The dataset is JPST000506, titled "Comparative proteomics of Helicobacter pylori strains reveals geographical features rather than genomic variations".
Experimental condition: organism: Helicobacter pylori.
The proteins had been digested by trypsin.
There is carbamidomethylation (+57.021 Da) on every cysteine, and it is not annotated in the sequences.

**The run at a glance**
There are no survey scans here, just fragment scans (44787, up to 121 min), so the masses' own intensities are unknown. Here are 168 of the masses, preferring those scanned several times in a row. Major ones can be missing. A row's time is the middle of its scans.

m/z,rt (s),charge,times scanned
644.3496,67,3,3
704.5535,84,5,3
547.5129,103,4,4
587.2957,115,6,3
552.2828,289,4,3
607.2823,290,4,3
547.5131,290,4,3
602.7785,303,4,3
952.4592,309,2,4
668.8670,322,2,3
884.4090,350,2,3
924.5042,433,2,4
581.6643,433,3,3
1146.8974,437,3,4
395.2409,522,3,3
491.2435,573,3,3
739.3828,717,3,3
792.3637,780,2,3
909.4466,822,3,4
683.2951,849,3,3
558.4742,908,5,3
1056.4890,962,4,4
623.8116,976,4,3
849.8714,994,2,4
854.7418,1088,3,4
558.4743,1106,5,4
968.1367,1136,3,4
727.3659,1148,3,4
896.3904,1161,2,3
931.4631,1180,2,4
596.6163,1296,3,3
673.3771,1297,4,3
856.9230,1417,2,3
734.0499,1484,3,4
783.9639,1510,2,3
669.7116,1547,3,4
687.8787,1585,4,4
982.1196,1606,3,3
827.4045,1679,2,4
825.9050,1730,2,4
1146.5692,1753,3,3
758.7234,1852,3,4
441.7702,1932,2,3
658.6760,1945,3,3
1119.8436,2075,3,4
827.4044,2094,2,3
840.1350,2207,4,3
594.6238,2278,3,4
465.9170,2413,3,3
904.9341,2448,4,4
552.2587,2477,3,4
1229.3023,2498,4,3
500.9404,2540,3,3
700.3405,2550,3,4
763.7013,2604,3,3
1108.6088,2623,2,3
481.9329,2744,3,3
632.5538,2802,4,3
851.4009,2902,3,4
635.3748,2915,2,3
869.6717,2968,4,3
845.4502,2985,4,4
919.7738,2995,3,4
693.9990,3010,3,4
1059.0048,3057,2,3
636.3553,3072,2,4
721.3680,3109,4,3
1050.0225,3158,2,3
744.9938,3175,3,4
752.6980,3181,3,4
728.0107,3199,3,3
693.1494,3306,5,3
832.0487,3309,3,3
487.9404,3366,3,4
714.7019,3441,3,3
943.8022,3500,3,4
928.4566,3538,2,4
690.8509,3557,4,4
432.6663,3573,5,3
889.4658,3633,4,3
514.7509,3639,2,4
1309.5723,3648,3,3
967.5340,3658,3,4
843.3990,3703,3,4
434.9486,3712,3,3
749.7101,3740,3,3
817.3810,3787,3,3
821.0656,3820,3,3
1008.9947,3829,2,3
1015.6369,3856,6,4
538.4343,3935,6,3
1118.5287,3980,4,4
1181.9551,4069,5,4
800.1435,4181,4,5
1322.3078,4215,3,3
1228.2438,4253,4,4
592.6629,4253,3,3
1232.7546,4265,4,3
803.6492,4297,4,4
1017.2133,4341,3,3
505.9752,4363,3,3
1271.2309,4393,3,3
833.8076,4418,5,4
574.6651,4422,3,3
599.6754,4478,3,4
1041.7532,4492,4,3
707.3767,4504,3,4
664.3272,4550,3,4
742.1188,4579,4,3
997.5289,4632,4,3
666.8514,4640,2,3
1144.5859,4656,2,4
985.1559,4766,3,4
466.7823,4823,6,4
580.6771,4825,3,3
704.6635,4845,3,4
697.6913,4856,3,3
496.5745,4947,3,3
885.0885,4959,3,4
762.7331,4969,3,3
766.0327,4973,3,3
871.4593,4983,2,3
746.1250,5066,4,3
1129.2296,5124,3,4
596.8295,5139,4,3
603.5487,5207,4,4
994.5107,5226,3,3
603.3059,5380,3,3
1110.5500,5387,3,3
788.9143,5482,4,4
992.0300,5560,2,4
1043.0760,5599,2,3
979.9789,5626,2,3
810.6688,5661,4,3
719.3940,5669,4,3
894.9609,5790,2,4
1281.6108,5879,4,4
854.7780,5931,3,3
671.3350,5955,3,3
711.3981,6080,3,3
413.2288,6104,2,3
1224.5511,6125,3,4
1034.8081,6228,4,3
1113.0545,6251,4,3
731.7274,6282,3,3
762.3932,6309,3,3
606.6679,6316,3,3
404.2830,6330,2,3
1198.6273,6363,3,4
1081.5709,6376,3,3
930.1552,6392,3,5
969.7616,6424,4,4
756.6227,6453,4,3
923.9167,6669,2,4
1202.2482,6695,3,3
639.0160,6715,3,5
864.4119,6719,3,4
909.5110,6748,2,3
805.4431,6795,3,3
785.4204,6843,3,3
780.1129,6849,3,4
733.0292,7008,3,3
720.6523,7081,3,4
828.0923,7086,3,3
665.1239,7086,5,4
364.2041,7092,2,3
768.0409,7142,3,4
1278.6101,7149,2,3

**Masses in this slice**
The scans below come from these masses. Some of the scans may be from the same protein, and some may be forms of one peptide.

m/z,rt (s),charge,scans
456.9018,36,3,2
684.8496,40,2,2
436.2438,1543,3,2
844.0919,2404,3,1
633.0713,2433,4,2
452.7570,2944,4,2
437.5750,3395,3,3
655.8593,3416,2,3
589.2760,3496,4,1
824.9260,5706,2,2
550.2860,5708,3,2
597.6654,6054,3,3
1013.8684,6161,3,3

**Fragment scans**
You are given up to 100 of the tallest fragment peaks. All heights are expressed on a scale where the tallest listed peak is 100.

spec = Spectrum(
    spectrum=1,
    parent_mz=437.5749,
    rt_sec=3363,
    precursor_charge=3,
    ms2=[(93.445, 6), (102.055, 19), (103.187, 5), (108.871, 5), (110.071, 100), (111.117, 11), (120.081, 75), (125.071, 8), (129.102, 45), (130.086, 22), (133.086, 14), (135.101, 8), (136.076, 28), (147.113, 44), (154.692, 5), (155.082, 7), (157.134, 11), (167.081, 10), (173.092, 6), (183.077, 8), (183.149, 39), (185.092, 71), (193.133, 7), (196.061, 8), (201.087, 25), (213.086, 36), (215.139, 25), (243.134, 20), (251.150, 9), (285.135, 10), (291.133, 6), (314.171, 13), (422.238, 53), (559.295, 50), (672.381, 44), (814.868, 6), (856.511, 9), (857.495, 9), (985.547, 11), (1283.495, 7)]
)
Candidate peptides: {"DPIEAILHFGAK": "secure, 99%"}
Source protein: UDP-glucose 4-epimerase (AM496_02940, A0ABD4B601)
Assignments: 147.11 = y1, 422.24 = y4, 559.30 = y5, 672.38 = y6, 856.51 = y8, 985.55 = y9, 213.09 = b2, 129.10 = y1-18, 130.09 = y1-17, 185.09 = a2, 173.09 = EA-28 internal, 183.08 = EA-18 internal, 201.09 = EA internal, 215.14 = IE-28 internal, 243.13 = IE internal, 251.15 = LH internal, 285.14 = HF internal, 314.17 = IEA internal, 102.06 = immonium E, 110.07 = immonium H, 120.08 = immonium F

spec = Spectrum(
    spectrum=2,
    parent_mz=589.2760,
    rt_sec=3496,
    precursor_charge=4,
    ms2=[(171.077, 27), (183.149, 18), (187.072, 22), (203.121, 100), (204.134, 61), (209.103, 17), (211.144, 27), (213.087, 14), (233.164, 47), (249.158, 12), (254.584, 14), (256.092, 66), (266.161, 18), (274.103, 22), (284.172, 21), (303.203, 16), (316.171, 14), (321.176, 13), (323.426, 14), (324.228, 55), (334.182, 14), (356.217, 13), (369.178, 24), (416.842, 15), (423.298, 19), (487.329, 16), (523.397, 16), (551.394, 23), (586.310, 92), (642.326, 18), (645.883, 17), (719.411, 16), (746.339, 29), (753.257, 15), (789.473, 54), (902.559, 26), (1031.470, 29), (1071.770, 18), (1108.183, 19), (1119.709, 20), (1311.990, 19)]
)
Candidate peptides: unknown

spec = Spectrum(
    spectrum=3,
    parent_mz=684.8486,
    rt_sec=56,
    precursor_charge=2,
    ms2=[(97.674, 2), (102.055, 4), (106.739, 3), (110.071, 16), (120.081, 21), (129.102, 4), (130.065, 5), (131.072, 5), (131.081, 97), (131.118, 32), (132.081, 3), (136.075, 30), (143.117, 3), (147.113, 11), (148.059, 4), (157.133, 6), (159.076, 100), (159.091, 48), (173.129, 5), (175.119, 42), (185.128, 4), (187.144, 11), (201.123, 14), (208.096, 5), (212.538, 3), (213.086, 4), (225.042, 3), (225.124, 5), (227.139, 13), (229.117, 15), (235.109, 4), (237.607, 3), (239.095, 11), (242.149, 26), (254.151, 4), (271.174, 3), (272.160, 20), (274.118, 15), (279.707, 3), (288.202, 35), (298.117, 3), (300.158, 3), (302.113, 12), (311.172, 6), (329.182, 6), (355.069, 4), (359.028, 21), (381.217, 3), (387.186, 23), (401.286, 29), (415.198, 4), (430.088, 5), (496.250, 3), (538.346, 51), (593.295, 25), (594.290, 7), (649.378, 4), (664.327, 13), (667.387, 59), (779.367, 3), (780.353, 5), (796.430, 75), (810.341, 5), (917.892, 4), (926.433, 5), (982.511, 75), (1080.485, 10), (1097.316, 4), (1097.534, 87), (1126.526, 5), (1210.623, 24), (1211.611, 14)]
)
Candidate peptides: {"SALDWEEHLLR": "secure, 99%"}
Source protein: UDP-glucose 4-epimerase (AM496_02940, A0ABD4B601)
Assignments: 175.12 = y1, 288.20 = y2, 401.29 = y3, 538.35 = y4, 667.39 = y5, 796.43 = y6, 982.51 = y7, 1097.53 = y8, 1210.62 = y9, 159.08 = b2, 272.16 = b3, 387.19 = b4, 271.17 = y2-17, 649.38 = y5-18, 254.15 = b3-18, 131.08 = a2, 157.13 = AL-28 internal, 185.13 = AL internal, 201.12 = LD-28 internal, 229.12 = LD internal, 274.12 = DW-28 internal, 300.16 = ALD internal, 302.11 = DW internal, 415.20 = LDW internal, 102.06 = immonium E, 110.07 = immonium H, 159.09 = immonium W

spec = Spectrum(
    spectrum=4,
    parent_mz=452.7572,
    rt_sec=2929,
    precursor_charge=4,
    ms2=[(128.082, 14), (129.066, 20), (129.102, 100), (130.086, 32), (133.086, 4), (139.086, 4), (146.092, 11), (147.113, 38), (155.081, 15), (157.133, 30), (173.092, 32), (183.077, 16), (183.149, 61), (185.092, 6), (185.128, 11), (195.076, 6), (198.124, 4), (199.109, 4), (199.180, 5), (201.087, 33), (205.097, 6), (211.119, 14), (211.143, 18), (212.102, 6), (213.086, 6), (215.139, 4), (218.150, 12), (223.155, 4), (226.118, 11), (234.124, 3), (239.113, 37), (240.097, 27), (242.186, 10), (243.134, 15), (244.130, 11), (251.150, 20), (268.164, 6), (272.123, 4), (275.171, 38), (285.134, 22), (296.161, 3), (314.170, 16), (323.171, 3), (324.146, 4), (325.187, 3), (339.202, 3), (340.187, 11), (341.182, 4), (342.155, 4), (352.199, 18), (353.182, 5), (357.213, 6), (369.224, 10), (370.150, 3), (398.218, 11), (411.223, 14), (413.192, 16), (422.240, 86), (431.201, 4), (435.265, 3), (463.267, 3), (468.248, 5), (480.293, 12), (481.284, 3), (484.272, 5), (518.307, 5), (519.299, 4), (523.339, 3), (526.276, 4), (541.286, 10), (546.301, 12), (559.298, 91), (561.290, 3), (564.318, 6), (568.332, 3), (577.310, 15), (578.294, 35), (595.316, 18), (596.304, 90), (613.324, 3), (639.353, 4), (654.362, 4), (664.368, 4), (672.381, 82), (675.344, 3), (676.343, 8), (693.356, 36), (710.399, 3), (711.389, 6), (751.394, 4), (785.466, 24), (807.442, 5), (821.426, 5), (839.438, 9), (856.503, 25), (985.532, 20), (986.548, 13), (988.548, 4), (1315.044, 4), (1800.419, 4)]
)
Relative to scan 1, the neutral mass is about 497.30 Da heavier. Recurring here: that scan's y1, y4, y5, y6 and y8.
Candidate peptides: {"QQLKDPIEAILHFGAK": "secure, 99%"}
Source protein: UDP-glucose 4-epimerase (AM496_02940, A0ABD4B601)
Assignments: 147.11 = y1, 218.15 = y2, 275.17 = y3, 422.24 = y4, 559.30 = y5, 672.38 = y6, 785.47 = y7, 856.50 = y8, 613.32 = b5, 129.10 = y1-18, 130.09 = y1-17, 484.27 = y9-18^2+, 711.39 = y13-17^2+, 239.11 = b2-18, 240.10 = b2-17, 352.20 = b3-18, 353.18 = b3-17, 480.29 = b4-18, 595.32 = b5-18, 596.30 = b5-17, 693.36 = b6-17, 468.25 = b8-17^2+, 129.07 = GA internal, 157.13 = AI-28 internal, 173.09 = EA-28 internal, 183.08 = EA-18 internal, 183.15 = PI-28 internal, 185.09 = DP-28 internal, 185.13 = AI internal, 201.09 = EA internal, 205.10 = FG internal, 211.14 = PI internal, 213.09 = DP internal, 215.14 = IE-28 internal, 223.16 = LH-28 internal, 242.19 = LK internal, 243.13 = IE internal, 244.13 = KD internal, 251.15 = LH internal, 285.13 = HF internal, 296.16 = IEA-18 internal, 314.17 = IEA internal, 340.19 = PIE internal, 341.18 = KDP internal, 342.16 = HFG internal, 357.21 = LKD internal, 398.22 = LHF internal, 411.22 = PIEA internal, 413.19 = HFGA internal

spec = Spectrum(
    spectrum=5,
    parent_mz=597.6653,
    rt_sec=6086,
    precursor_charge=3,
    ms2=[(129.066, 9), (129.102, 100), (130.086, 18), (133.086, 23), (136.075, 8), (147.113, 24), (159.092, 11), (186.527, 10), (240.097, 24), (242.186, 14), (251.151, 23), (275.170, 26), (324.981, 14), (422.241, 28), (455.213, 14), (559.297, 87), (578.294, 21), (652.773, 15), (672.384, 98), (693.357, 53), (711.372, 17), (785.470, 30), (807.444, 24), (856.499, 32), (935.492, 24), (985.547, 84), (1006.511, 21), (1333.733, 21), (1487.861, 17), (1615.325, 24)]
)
Against scan 4, this peptide measures about 17.03 Da lighter. Shared peaks include scan 4's y1, y3, y4, y5, y6, y7 and y8.
Candidate peptides: {"[-17.0265]-QQLKDPIEAILHFGAK": "secure, 99%"}
Source protein: UDP-glucose 4-epimerase (AM496_02940, A0ABD4B601)
Assignments: 147.11 = y1, 275.17 = y3, 422.24 = y4, 559.30 = y5, 672.38 = y6, 785.47 = y7, 856.50 = y8, 985.55 = y9, 240.10 = b2, 693.36 = b6, 935.49 = b8, 1006.51 = b9, 129.10 = y1-18, 130.09 = y1-17, 578.29 = b5-18, 129.07 = GA internal, 242.19 = LK internal, 251.15 = LH internal, 455.21 = DPIE internal

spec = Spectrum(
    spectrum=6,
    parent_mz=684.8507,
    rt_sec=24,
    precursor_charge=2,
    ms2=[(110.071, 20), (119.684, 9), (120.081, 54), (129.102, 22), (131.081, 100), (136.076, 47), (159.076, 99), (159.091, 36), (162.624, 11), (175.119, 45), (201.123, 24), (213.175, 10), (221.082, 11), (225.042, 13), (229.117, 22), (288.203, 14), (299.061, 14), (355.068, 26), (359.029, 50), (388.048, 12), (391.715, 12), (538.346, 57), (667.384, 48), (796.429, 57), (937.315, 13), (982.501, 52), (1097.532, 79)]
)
Same precursor as scan 3. Recurring here: scan 3's b2, y1, y2, y4, y5, y6, y7 and y8.
Candidate peptides: {"SALDWEEHLLR": "secure, 99%"}
Source protein: UDP-glucose 4-epimerase (AM496_02940, A0ABD4B601)
Assignments: 175.12 = y1, 288.20 = y2, 538.35 = y4, 667.38 = y5, 796.43 = y6, 982.50 = y7, 1097.53 = y8, 159.08 = b2, 131.08 = a2, 201.12 = LD-28 internal, 229.12 = LD internal, 110.07 = immonium H, 159.09 = immonium W

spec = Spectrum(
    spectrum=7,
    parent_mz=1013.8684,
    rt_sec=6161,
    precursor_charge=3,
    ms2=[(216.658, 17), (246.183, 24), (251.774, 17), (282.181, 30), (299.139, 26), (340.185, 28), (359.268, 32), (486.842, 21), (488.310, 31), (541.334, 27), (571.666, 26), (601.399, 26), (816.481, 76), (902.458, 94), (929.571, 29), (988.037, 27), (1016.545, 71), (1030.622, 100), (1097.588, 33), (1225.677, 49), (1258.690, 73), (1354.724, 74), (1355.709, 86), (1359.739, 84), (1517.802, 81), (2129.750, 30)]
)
Candidate peptides: {"ISVEESTRLPLEYYTNNTLNTLELVK": "uncertain, 60%", "ISVEESTRLPLEYYTNNTINTLELVK": "uncertain, 40%"}
Leucine and isoleucine cannot be told apart here.
Source protein: UDP-glucose 4-epimerase (AM496_02940, A0ABD4B601)
Assignments for the first candidate: 246.18 = y2, 359.27 = y3, 488.31 = y4, 601.40 = y5, 816.48 = y7, 929.57 = y8, 1030.62 = y9, 1258.69 = y11, 1359.74 = y12, 902.46 = b8, 1225.68 = b11, 1354.72 = b12, 1517.80 = b13, 282.18 = b3-18, 340.19 = PLE internal

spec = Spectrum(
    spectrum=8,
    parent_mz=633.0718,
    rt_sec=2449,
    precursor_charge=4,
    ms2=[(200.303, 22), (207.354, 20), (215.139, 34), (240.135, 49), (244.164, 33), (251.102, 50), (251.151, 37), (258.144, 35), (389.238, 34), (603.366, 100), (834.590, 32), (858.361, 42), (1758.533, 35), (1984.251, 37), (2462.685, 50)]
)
Candidate peptides: {"DYIHVDDLANAHLASYQTLLEK": "uncertain, 60%"}
Source protein: UDP-glucose 4-epimerase (AM496_02940, A0ABD4B601), if the peptide is right
Assignments: 389.24 = y3, 603.37 = y5, 858.36 = b7, 258.14 = y2-18, 251.10 = a2, 215.14 = TL internal, 251.15 = IH internal

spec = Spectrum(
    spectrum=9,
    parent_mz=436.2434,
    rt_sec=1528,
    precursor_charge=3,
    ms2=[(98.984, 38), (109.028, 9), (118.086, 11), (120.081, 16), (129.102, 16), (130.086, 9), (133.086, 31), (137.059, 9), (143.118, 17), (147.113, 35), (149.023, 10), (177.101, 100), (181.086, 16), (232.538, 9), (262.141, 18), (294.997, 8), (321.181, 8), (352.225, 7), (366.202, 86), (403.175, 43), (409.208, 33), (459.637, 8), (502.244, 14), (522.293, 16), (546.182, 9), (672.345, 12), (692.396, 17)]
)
Candidate peptides: {"MRDVIGIIFDK": "secure, 99%"}
Source protein: Flagellar protein FlaG (AA977_03500, A0A1A9HE81)
Assignments: 147.11 = y1, 262.14 = y2, 409.21 = y3, 522.29 = y4, 692.40 = y6, 403.18 = b3, 502.24 = b4, 672.35 = b6, 129.10 = y1-18, 130.09 = y1-17, 120.08 = immonium F

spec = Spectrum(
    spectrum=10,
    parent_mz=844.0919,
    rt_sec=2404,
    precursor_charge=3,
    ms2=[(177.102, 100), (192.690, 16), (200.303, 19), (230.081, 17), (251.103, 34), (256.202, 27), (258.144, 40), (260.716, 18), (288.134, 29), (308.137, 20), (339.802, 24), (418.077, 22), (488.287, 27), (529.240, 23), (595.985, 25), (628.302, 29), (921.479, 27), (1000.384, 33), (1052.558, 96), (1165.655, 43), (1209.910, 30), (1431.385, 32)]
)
Candidate peptides: {"DYIHVDDLANAHLASYQTLLEK at M+1": "uncertain, 55%"}
Source protein: UDP-glucose 4-epimerase (AM496_02940, A0ABD4B601), if the peptide is right
Assignments: 1052.56 = y9, 1165.66 = y10, 529.24 = b4, 628.30 = b5, 258.14 = y2-18, 251.10 = a2

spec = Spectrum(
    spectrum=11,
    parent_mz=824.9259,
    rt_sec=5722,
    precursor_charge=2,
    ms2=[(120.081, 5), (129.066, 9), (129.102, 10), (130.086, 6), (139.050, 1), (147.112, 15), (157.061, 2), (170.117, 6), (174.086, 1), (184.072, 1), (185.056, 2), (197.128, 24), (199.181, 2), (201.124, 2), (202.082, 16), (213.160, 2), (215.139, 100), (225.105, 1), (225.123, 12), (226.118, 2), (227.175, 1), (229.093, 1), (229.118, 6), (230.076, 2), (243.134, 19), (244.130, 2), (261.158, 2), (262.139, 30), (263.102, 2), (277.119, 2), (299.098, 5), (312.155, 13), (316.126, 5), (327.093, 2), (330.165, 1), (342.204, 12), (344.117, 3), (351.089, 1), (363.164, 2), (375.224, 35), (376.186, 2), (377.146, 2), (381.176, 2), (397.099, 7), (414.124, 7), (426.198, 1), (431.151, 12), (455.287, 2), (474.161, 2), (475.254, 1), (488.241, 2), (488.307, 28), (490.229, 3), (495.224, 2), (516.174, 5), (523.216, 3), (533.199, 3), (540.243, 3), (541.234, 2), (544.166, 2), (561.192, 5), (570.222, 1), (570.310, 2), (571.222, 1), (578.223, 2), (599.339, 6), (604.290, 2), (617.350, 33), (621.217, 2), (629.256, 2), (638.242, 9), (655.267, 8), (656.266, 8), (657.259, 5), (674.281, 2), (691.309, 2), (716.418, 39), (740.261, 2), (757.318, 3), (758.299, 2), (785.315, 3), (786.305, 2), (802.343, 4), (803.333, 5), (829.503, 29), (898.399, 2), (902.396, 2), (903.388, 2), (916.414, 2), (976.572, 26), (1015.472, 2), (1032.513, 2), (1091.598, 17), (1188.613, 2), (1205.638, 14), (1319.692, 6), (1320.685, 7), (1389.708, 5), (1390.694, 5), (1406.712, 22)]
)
Candidate peptides: {"EISNNDFLVEILDK": "secure, 99%"}
Source protein: UDP-glucose 4-epimerase (AM496_02940, A0ABD4B601)
Assignments: 147.11 = y1, 262.14 = y2, 375.22 = y3, 488.31 = y4, 617.35 = y5, 716.42 = y6, 829.50 = y7, 976.57 = y8, 1091.60 = y9, 1205.64 = y10, 1319.69 = y11, 1406.71 = y12, 243.13 = b2, 330.17 = b3, 129.10 = y1-18, 130.09 = y1-17, 244.13 = y2-18, 599.34 = y5-18, 1188.61 = y10-17, 225.12 = b2-18, 312.16 = b3-18, 426.20 = b4-18, 540.24 = b5-18, 655.27 = b6-18, 802.34 = b7-18, 1015.47 = b9-17, 215.14 = a2, 174.09 = SN-28 internal, 184.07 = SN-18 internal, 199.18 = IL-28 internal, 201.12 = IS internal, 202.08 = SN internal, 213.16 = LV internal, 227.18 = IL internal, 229.09 = NN internal, 229.12 = VE internal, 230.08 = ND internal, 261.16 = FL internal, 263.10 = DF internal, 316.13 = SNN internal, 342.20 = LVE internal, 344.12 = NND internal, 376.19 = DFL internal, 377.15 = NDF internal, 431.15 = SNND internal, 455.29 = LVEI internal, 475.25 = DFLV internal, 490.23 = NDFL internal, 120.08 = immonium F, 1320.69 = y11 M+1

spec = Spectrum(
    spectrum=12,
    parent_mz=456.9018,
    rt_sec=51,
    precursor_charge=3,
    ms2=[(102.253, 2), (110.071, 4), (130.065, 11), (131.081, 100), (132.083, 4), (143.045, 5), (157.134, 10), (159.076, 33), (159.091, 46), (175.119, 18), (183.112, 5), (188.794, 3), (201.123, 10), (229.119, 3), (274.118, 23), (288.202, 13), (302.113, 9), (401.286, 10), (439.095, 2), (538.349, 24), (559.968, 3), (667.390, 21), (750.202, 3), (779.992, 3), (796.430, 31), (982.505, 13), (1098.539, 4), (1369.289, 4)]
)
The same neutral mass as scan 3, in a different charge state and at about the same time. Shared peaks include that scan's b2, y1, y2, y3, y4, y5, y6 and y7.
Candidate peptides: {"SALDWEEHLLR": "secure, 99%"}
Source protein: UDP-glucose 4-epimerase (AM496_02940, A0ABD4B601)
Assignments: 175.12 = y1, 288.20 = y2, 401.29 = y3, 538.35 = y4, 667.39 = y5, 796.43 = y6, 982.51 = y7, 159.08 = b2, 131.08 = a2, 201.12 = LD-28 internal, 229.12 = LD internal, 274.12 = DW-28 internal, 302.11 = DW internal, 110.07 = immonium H, 159.09 = immonium W, 132.08 = a2 M+1

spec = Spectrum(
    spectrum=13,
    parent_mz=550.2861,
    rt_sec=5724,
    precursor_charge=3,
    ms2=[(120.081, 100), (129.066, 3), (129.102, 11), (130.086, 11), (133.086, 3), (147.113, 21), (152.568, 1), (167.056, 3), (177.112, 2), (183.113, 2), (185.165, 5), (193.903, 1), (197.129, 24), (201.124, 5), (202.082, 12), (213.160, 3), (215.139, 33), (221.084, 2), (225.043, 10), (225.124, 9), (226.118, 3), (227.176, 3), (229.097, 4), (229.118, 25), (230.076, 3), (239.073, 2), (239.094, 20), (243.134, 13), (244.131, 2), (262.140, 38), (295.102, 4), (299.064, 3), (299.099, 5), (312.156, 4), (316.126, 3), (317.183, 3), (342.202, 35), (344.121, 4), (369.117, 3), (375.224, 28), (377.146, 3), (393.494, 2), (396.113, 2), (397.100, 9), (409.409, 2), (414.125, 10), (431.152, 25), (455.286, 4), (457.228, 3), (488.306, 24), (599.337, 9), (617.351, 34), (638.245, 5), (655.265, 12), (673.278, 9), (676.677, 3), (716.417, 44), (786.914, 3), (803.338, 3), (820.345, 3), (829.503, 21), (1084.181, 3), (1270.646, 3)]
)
Same neutral mass as scan 11, at another charge and at about the same time. Shared peaks include that scan's b2, y1, y2, y3, y4, y5, y6 and y7.
Candidate peptides: {"EISNNDFLVEILDK": "secure, 99%"}
Source protein: UDP-glucose 4-epimerase (AM496_02940, A0ABD4B601)
Assignments: 147.11 = y1, 262.14 = y2, 375.22 = y3, 488.31 = y4, 617.35 = y5, 716.42 = y6, 829.50 = y7, 243.13 = b2, 673.28 = b6, 820.35 = b7, 129.10 = y1-18, 130.09 = y1-17, 244.13 = y2-18, 599.34 = y5-18, 225.12 = b2-18, 312.16 = b3-18, 655.27 = b6-18, 215.14 = a2, 183.11 = IS-18 internal, 185.17 = LV-28 internal, 201.12 = IS internal, 202.08 = SN internal, 213.16 = LV internal, 227.18 = IL internal, 229.12 = VE internal, 230.08 = ND internal, 316.13 = SNN internal, 342.20 = LVE internal, 344.12 = NND internal, 377.15 = NDF internal, 431.15 = SNND internal, 455.29 = LVEI internal, 120.08 = immonium F

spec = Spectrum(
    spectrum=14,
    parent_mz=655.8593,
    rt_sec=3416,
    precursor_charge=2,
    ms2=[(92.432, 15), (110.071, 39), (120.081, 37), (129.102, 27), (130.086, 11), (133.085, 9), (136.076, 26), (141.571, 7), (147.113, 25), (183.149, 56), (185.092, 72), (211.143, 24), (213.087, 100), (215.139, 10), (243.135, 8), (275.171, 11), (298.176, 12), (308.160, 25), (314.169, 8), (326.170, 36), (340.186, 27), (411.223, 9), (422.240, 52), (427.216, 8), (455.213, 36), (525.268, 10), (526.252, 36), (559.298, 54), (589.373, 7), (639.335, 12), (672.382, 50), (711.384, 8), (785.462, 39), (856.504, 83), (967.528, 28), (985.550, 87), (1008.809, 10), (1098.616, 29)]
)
The same neutral mass as scan 1, in a different charge state. Recurring here: that scan's b2, y1, y4, y5, y6, y8 and y9.
Candidate peptides: {"DPIEAILHFGAK": "secure, 99%"}
Source protein: UDP-glucose 4-epimerase (AM496_02940, A0ABD4B601)
Assignments: 147.11 = y1, 275.17 = y3, 422.24 = y4, 559.30 = y5, 672.38 = y6, 785.46 = y7, 856.50 = y8, 985.55 = y9, 213.09 = b2, 326.17 = b3, 455.21 = b4, 526.25 = b5, 639.34 = b6, 129.10 = y1-18, 130.09 = y1-17, 967.53 = y9-18, 308.16 = b3-18, 185.09 = a2, 298.18 = a3, 427.22 = a4, 183.15 = PI-28 internal, 211.14 = PI internal, 215.14 = IE-28 internal, 243.14 = IE internal, 314.17 = IEA internal, 340.19 = PIE internal, 411.22 = PIEA internal, 110.07 = immonium H, 120.08 = immonium F

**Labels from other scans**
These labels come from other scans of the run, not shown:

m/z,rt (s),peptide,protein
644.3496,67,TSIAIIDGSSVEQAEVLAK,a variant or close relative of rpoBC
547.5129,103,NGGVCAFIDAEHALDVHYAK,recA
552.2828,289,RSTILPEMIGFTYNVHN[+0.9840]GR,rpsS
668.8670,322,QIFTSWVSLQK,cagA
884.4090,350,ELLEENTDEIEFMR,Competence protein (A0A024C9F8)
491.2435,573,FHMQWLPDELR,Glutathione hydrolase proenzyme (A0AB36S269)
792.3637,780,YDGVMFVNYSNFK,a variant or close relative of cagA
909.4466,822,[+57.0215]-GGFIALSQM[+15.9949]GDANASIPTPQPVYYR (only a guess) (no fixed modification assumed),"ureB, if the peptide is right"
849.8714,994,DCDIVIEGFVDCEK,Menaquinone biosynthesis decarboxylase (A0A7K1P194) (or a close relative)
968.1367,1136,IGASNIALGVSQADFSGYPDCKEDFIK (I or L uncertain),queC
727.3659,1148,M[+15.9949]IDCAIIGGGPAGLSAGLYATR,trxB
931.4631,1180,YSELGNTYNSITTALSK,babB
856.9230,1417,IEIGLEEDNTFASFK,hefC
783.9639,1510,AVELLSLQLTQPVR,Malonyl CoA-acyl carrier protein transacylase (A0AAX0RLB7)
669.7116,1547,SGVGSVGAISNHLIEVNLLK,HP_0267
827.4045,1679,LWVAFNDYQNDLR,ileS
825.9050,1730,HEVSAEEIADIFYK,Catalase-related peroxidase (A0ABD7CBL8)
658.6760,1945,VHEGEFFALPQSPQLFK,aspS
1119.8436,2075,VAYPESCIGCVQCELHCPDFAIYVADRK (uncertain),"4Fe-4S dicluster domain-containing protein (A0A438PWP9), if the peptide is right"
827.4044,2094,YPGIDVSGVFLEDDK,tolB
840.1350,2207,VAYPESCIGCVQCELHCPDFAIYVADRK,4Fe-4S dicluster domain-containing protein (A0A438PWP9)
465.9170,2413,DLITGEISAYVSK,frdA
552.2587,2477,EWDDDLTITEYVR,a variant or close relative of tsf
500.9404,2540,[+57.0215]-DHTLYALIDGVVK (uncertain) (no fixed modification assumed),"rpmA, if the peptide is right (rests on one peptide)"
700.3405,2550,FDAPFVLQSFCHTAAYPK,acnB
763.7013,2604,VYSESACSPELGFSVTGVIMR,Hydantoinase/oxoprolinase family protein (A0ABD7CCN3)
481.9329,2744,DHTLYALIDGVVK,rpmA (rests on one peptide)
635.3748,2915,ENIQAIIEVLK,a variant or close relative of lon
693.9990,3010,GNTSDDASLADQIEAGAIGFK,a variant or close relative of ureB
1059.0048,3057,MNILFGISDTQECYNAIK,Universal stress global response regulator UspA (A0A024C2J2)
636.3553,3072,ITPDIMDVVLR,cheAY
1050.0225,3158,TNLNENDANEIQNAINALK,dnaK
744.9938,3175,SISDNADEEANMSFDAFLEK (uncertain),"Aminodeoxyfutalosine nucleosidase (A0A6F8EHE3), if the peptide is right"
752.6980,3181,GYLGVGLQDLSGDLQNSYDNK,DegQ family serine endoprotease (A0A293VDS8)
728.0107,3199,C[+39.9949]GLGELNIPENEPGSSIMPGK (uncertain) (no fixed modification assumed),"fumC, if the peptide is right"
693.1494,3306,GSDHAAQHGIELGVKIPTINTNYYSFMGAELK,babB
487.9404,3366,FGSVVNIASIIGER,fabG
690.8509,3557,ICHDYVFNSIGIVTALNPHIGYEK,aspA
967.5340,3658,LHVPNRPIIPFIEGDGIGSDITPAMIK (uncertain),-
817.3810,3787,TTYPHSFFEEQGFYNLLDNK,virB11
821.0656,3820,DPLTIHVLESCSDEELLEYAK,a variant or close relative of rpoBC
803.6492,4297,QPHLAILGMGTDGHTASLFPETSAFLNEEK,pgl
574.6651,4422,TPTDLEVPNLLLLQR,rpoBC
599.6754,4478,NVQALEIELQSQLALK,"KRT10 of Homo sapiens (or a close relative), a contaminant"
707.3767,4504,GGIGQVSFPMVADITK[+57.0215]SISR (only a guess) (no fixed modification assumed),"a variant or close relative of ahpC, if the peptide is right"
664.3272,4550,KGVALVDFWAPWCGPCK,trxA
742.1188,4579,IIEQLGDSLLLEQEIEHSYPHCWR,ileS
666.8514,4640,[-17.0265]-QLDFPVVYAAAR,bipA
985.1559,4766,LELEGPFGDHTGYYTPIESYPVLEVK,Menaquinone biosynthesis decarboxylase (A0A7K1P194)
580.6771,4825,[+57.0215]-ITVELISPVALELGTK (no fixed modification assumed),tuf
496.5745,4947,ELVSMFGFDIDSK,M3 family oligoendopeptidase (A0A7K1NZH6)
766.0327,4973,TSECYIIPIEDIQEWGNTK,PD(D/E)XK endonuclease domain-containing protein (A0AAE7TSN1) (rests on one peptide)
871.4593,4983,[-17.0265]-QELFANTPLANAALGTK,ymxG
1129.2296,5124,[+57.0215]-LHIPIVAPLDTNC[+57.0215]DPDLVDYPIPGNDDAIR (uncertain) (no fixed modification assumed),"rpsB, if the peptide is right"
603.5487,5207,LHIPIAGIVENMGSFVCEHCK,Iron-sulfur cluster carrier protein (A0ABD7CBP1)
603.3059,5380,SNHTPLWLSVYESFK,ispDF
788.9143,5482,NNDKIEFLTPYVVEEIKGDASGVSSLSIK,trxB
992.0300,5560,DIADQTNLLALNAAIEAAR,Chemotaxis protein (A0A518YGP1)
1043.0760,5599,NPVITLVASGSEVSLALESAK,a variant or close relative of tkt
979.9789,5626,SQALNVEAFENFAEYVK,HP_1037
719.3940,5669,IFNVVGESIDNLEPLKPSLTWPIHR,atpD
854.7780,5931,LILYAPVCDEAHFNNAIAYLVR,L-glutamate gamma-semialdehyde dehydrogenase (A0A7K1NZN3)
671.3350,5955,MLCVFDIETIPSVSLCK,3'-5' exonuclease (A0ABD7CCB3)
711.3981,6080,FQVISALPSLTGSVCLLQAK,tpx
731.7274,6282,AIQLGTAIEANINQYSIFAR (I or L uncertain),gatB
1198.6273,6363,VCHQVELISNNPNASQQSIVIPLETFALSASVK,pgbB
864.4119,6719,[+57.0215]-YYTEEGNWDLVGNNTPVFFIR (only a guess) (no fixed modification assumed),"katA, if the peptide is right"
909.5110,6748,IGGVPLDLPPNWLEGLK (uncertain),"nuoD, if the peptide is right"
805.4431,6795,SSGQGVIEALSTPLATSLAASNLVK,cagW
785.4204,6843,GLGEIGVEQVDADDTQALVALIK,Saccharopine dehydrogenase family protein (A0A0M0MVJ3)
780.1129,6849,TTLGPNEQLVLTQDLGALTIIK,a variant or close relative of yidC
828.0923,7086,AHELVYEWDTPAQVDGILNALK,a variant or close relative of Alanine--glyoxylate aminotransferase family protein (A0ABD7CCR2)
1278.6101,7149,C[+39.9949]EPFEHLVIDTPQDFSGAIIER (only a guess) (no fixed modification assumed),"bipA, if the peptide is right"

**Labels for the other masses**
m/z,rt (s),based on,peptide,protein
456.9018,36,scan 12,SALDWEEHLLR,UDP-glucose 4-epimerase (A0ABD4B601)
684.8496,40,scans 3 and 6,SALDWEEHLLR,UDP-glucose 4-epimerase (A0ABD4B601)
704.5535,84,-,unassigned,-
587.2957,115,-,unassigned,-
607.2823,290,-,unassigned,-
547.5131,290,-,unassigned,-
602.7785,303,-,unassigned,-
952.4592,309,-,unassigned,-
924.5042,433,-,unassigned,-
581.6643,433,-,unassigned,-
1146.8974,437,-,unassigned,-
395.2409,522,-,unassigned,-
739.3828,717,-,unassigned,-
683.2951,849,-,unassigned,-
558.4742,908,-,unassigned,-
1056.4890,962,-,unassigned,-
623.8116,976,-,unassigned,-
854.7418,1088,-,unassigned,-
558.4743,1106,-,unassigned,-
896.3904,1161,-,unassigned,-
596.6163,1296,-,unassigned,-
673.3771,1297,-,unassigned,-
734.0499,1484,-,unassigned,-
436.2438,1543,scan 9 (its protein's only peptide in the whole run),MRDVIGIIFDK,Flagellar protein FlaG (A0A1A9HE81) (rests on one peptide)
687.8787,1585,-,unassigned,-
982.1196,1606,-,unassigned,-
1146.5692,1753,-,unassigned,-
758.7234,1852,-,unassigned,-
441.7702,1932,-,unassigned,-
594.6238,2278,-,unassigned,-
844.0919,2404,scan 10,DYIHVDDLANAHLASYQTLLEK at M+1 (uncertain),"UDP-glucose 4-epimerase (A0ABD4B601), if the peptide is right"
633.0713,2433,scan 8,DYIHVDDLANAHLASYQTLLEK (uncertain),"UDP-glucose 4-epimerase (A0ABD4B601), if the peptide is right"
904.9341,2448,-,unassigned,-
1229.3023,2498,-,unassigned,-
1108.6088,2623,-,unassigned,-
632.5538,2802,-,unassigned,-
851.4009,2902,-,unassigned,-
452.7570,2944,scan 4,QQLKDPIEAILHFGAK,UDP-glucose 4-epimerase (A0ABD4B601)
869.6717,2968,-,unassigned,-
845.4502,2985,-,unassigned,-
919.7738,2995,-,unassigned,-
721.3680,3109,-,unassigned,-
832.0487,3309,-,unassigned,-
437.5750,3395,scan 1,DPIEAILHFGAK,UDP-glucose 4-epimerase (A0ABD4B601)
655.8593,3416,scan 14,DPIEAILHFGAK,UDP-glucose 4-epimerase (A0ABD4B601)
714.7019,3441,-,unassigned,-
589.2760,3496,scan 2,unassigned,-
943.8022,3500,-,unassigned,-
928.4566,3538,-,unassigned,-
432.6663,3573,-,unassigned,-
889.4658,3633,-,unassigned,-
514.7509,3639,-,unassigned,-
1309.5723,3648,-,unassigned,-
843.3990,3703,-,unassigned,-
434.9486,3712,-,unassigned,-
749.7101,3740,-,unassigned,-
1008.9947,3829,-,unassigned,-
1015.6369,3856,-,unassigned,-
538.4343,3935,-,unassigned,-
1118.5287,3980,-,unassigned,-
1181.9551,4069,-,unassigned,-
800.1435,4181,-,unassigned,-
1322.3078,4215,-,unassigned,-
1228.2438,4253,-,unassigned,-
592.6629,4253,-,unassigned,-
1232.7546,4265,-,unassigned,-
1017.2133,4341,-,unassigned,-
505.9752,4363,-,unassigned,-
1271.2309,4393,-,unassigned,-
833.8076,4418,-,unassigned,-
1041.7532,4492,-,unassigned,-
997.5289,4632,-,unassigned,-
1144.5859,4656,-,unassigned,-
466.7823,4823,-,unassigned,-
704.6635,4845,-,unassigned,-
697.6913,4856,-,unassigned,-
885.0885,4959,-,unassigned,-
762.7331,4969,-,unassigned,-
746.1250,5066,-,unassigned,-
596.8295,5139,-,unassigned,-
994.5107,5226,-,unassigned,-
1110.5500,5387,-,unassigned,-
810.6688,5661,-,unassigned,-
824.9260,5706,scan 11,EISNNDFLVEILDK,UDP-glucose 4-epimerase (A0ABD4B601)
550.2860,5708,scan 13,EISNNDFLVEILDK,UDP-glucose 4-epimerase (A0ABD4B601)
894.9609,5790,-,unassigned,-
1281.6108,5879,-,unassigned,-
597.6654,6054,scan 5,[-17.0265]-QQLKDPIEAILHFGAK,UDP-glucose 4-epimerase (A0ABD4B601)
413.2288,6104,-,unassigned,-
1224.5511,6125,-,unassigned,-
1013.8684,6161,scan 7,ISVEESTRLPLEYYTNNTLNTLELVK (I or L uncertain),UDP-glucose 4-epimerase (A0ABD4B601)
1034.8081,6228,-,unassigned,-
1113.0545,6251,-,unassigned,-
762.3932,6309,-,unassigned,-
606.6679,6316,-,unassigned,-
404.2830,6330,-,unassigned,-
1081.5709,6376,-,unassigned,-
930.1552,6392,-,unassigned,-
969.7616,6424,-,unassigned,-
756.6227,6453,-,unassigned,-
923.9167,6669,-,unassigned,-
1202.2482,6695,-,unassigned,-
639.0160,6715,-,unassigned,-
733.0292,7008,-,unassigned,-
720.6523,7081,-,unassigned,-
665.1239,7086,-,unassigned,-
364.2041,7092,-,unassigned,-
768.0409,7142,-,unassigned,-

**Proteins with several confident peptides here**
- Scans 1, 3, 4, 5, 6, 7, 11, 12, 13 and 14: 5 peptides of UDP-glucose 4-epimerase (AM496_02940, A0ABD4B601). These scans cover residues 73-114, 285-298 and 332-342 of its 344 residues. Scans 8 and 10 may belong here too.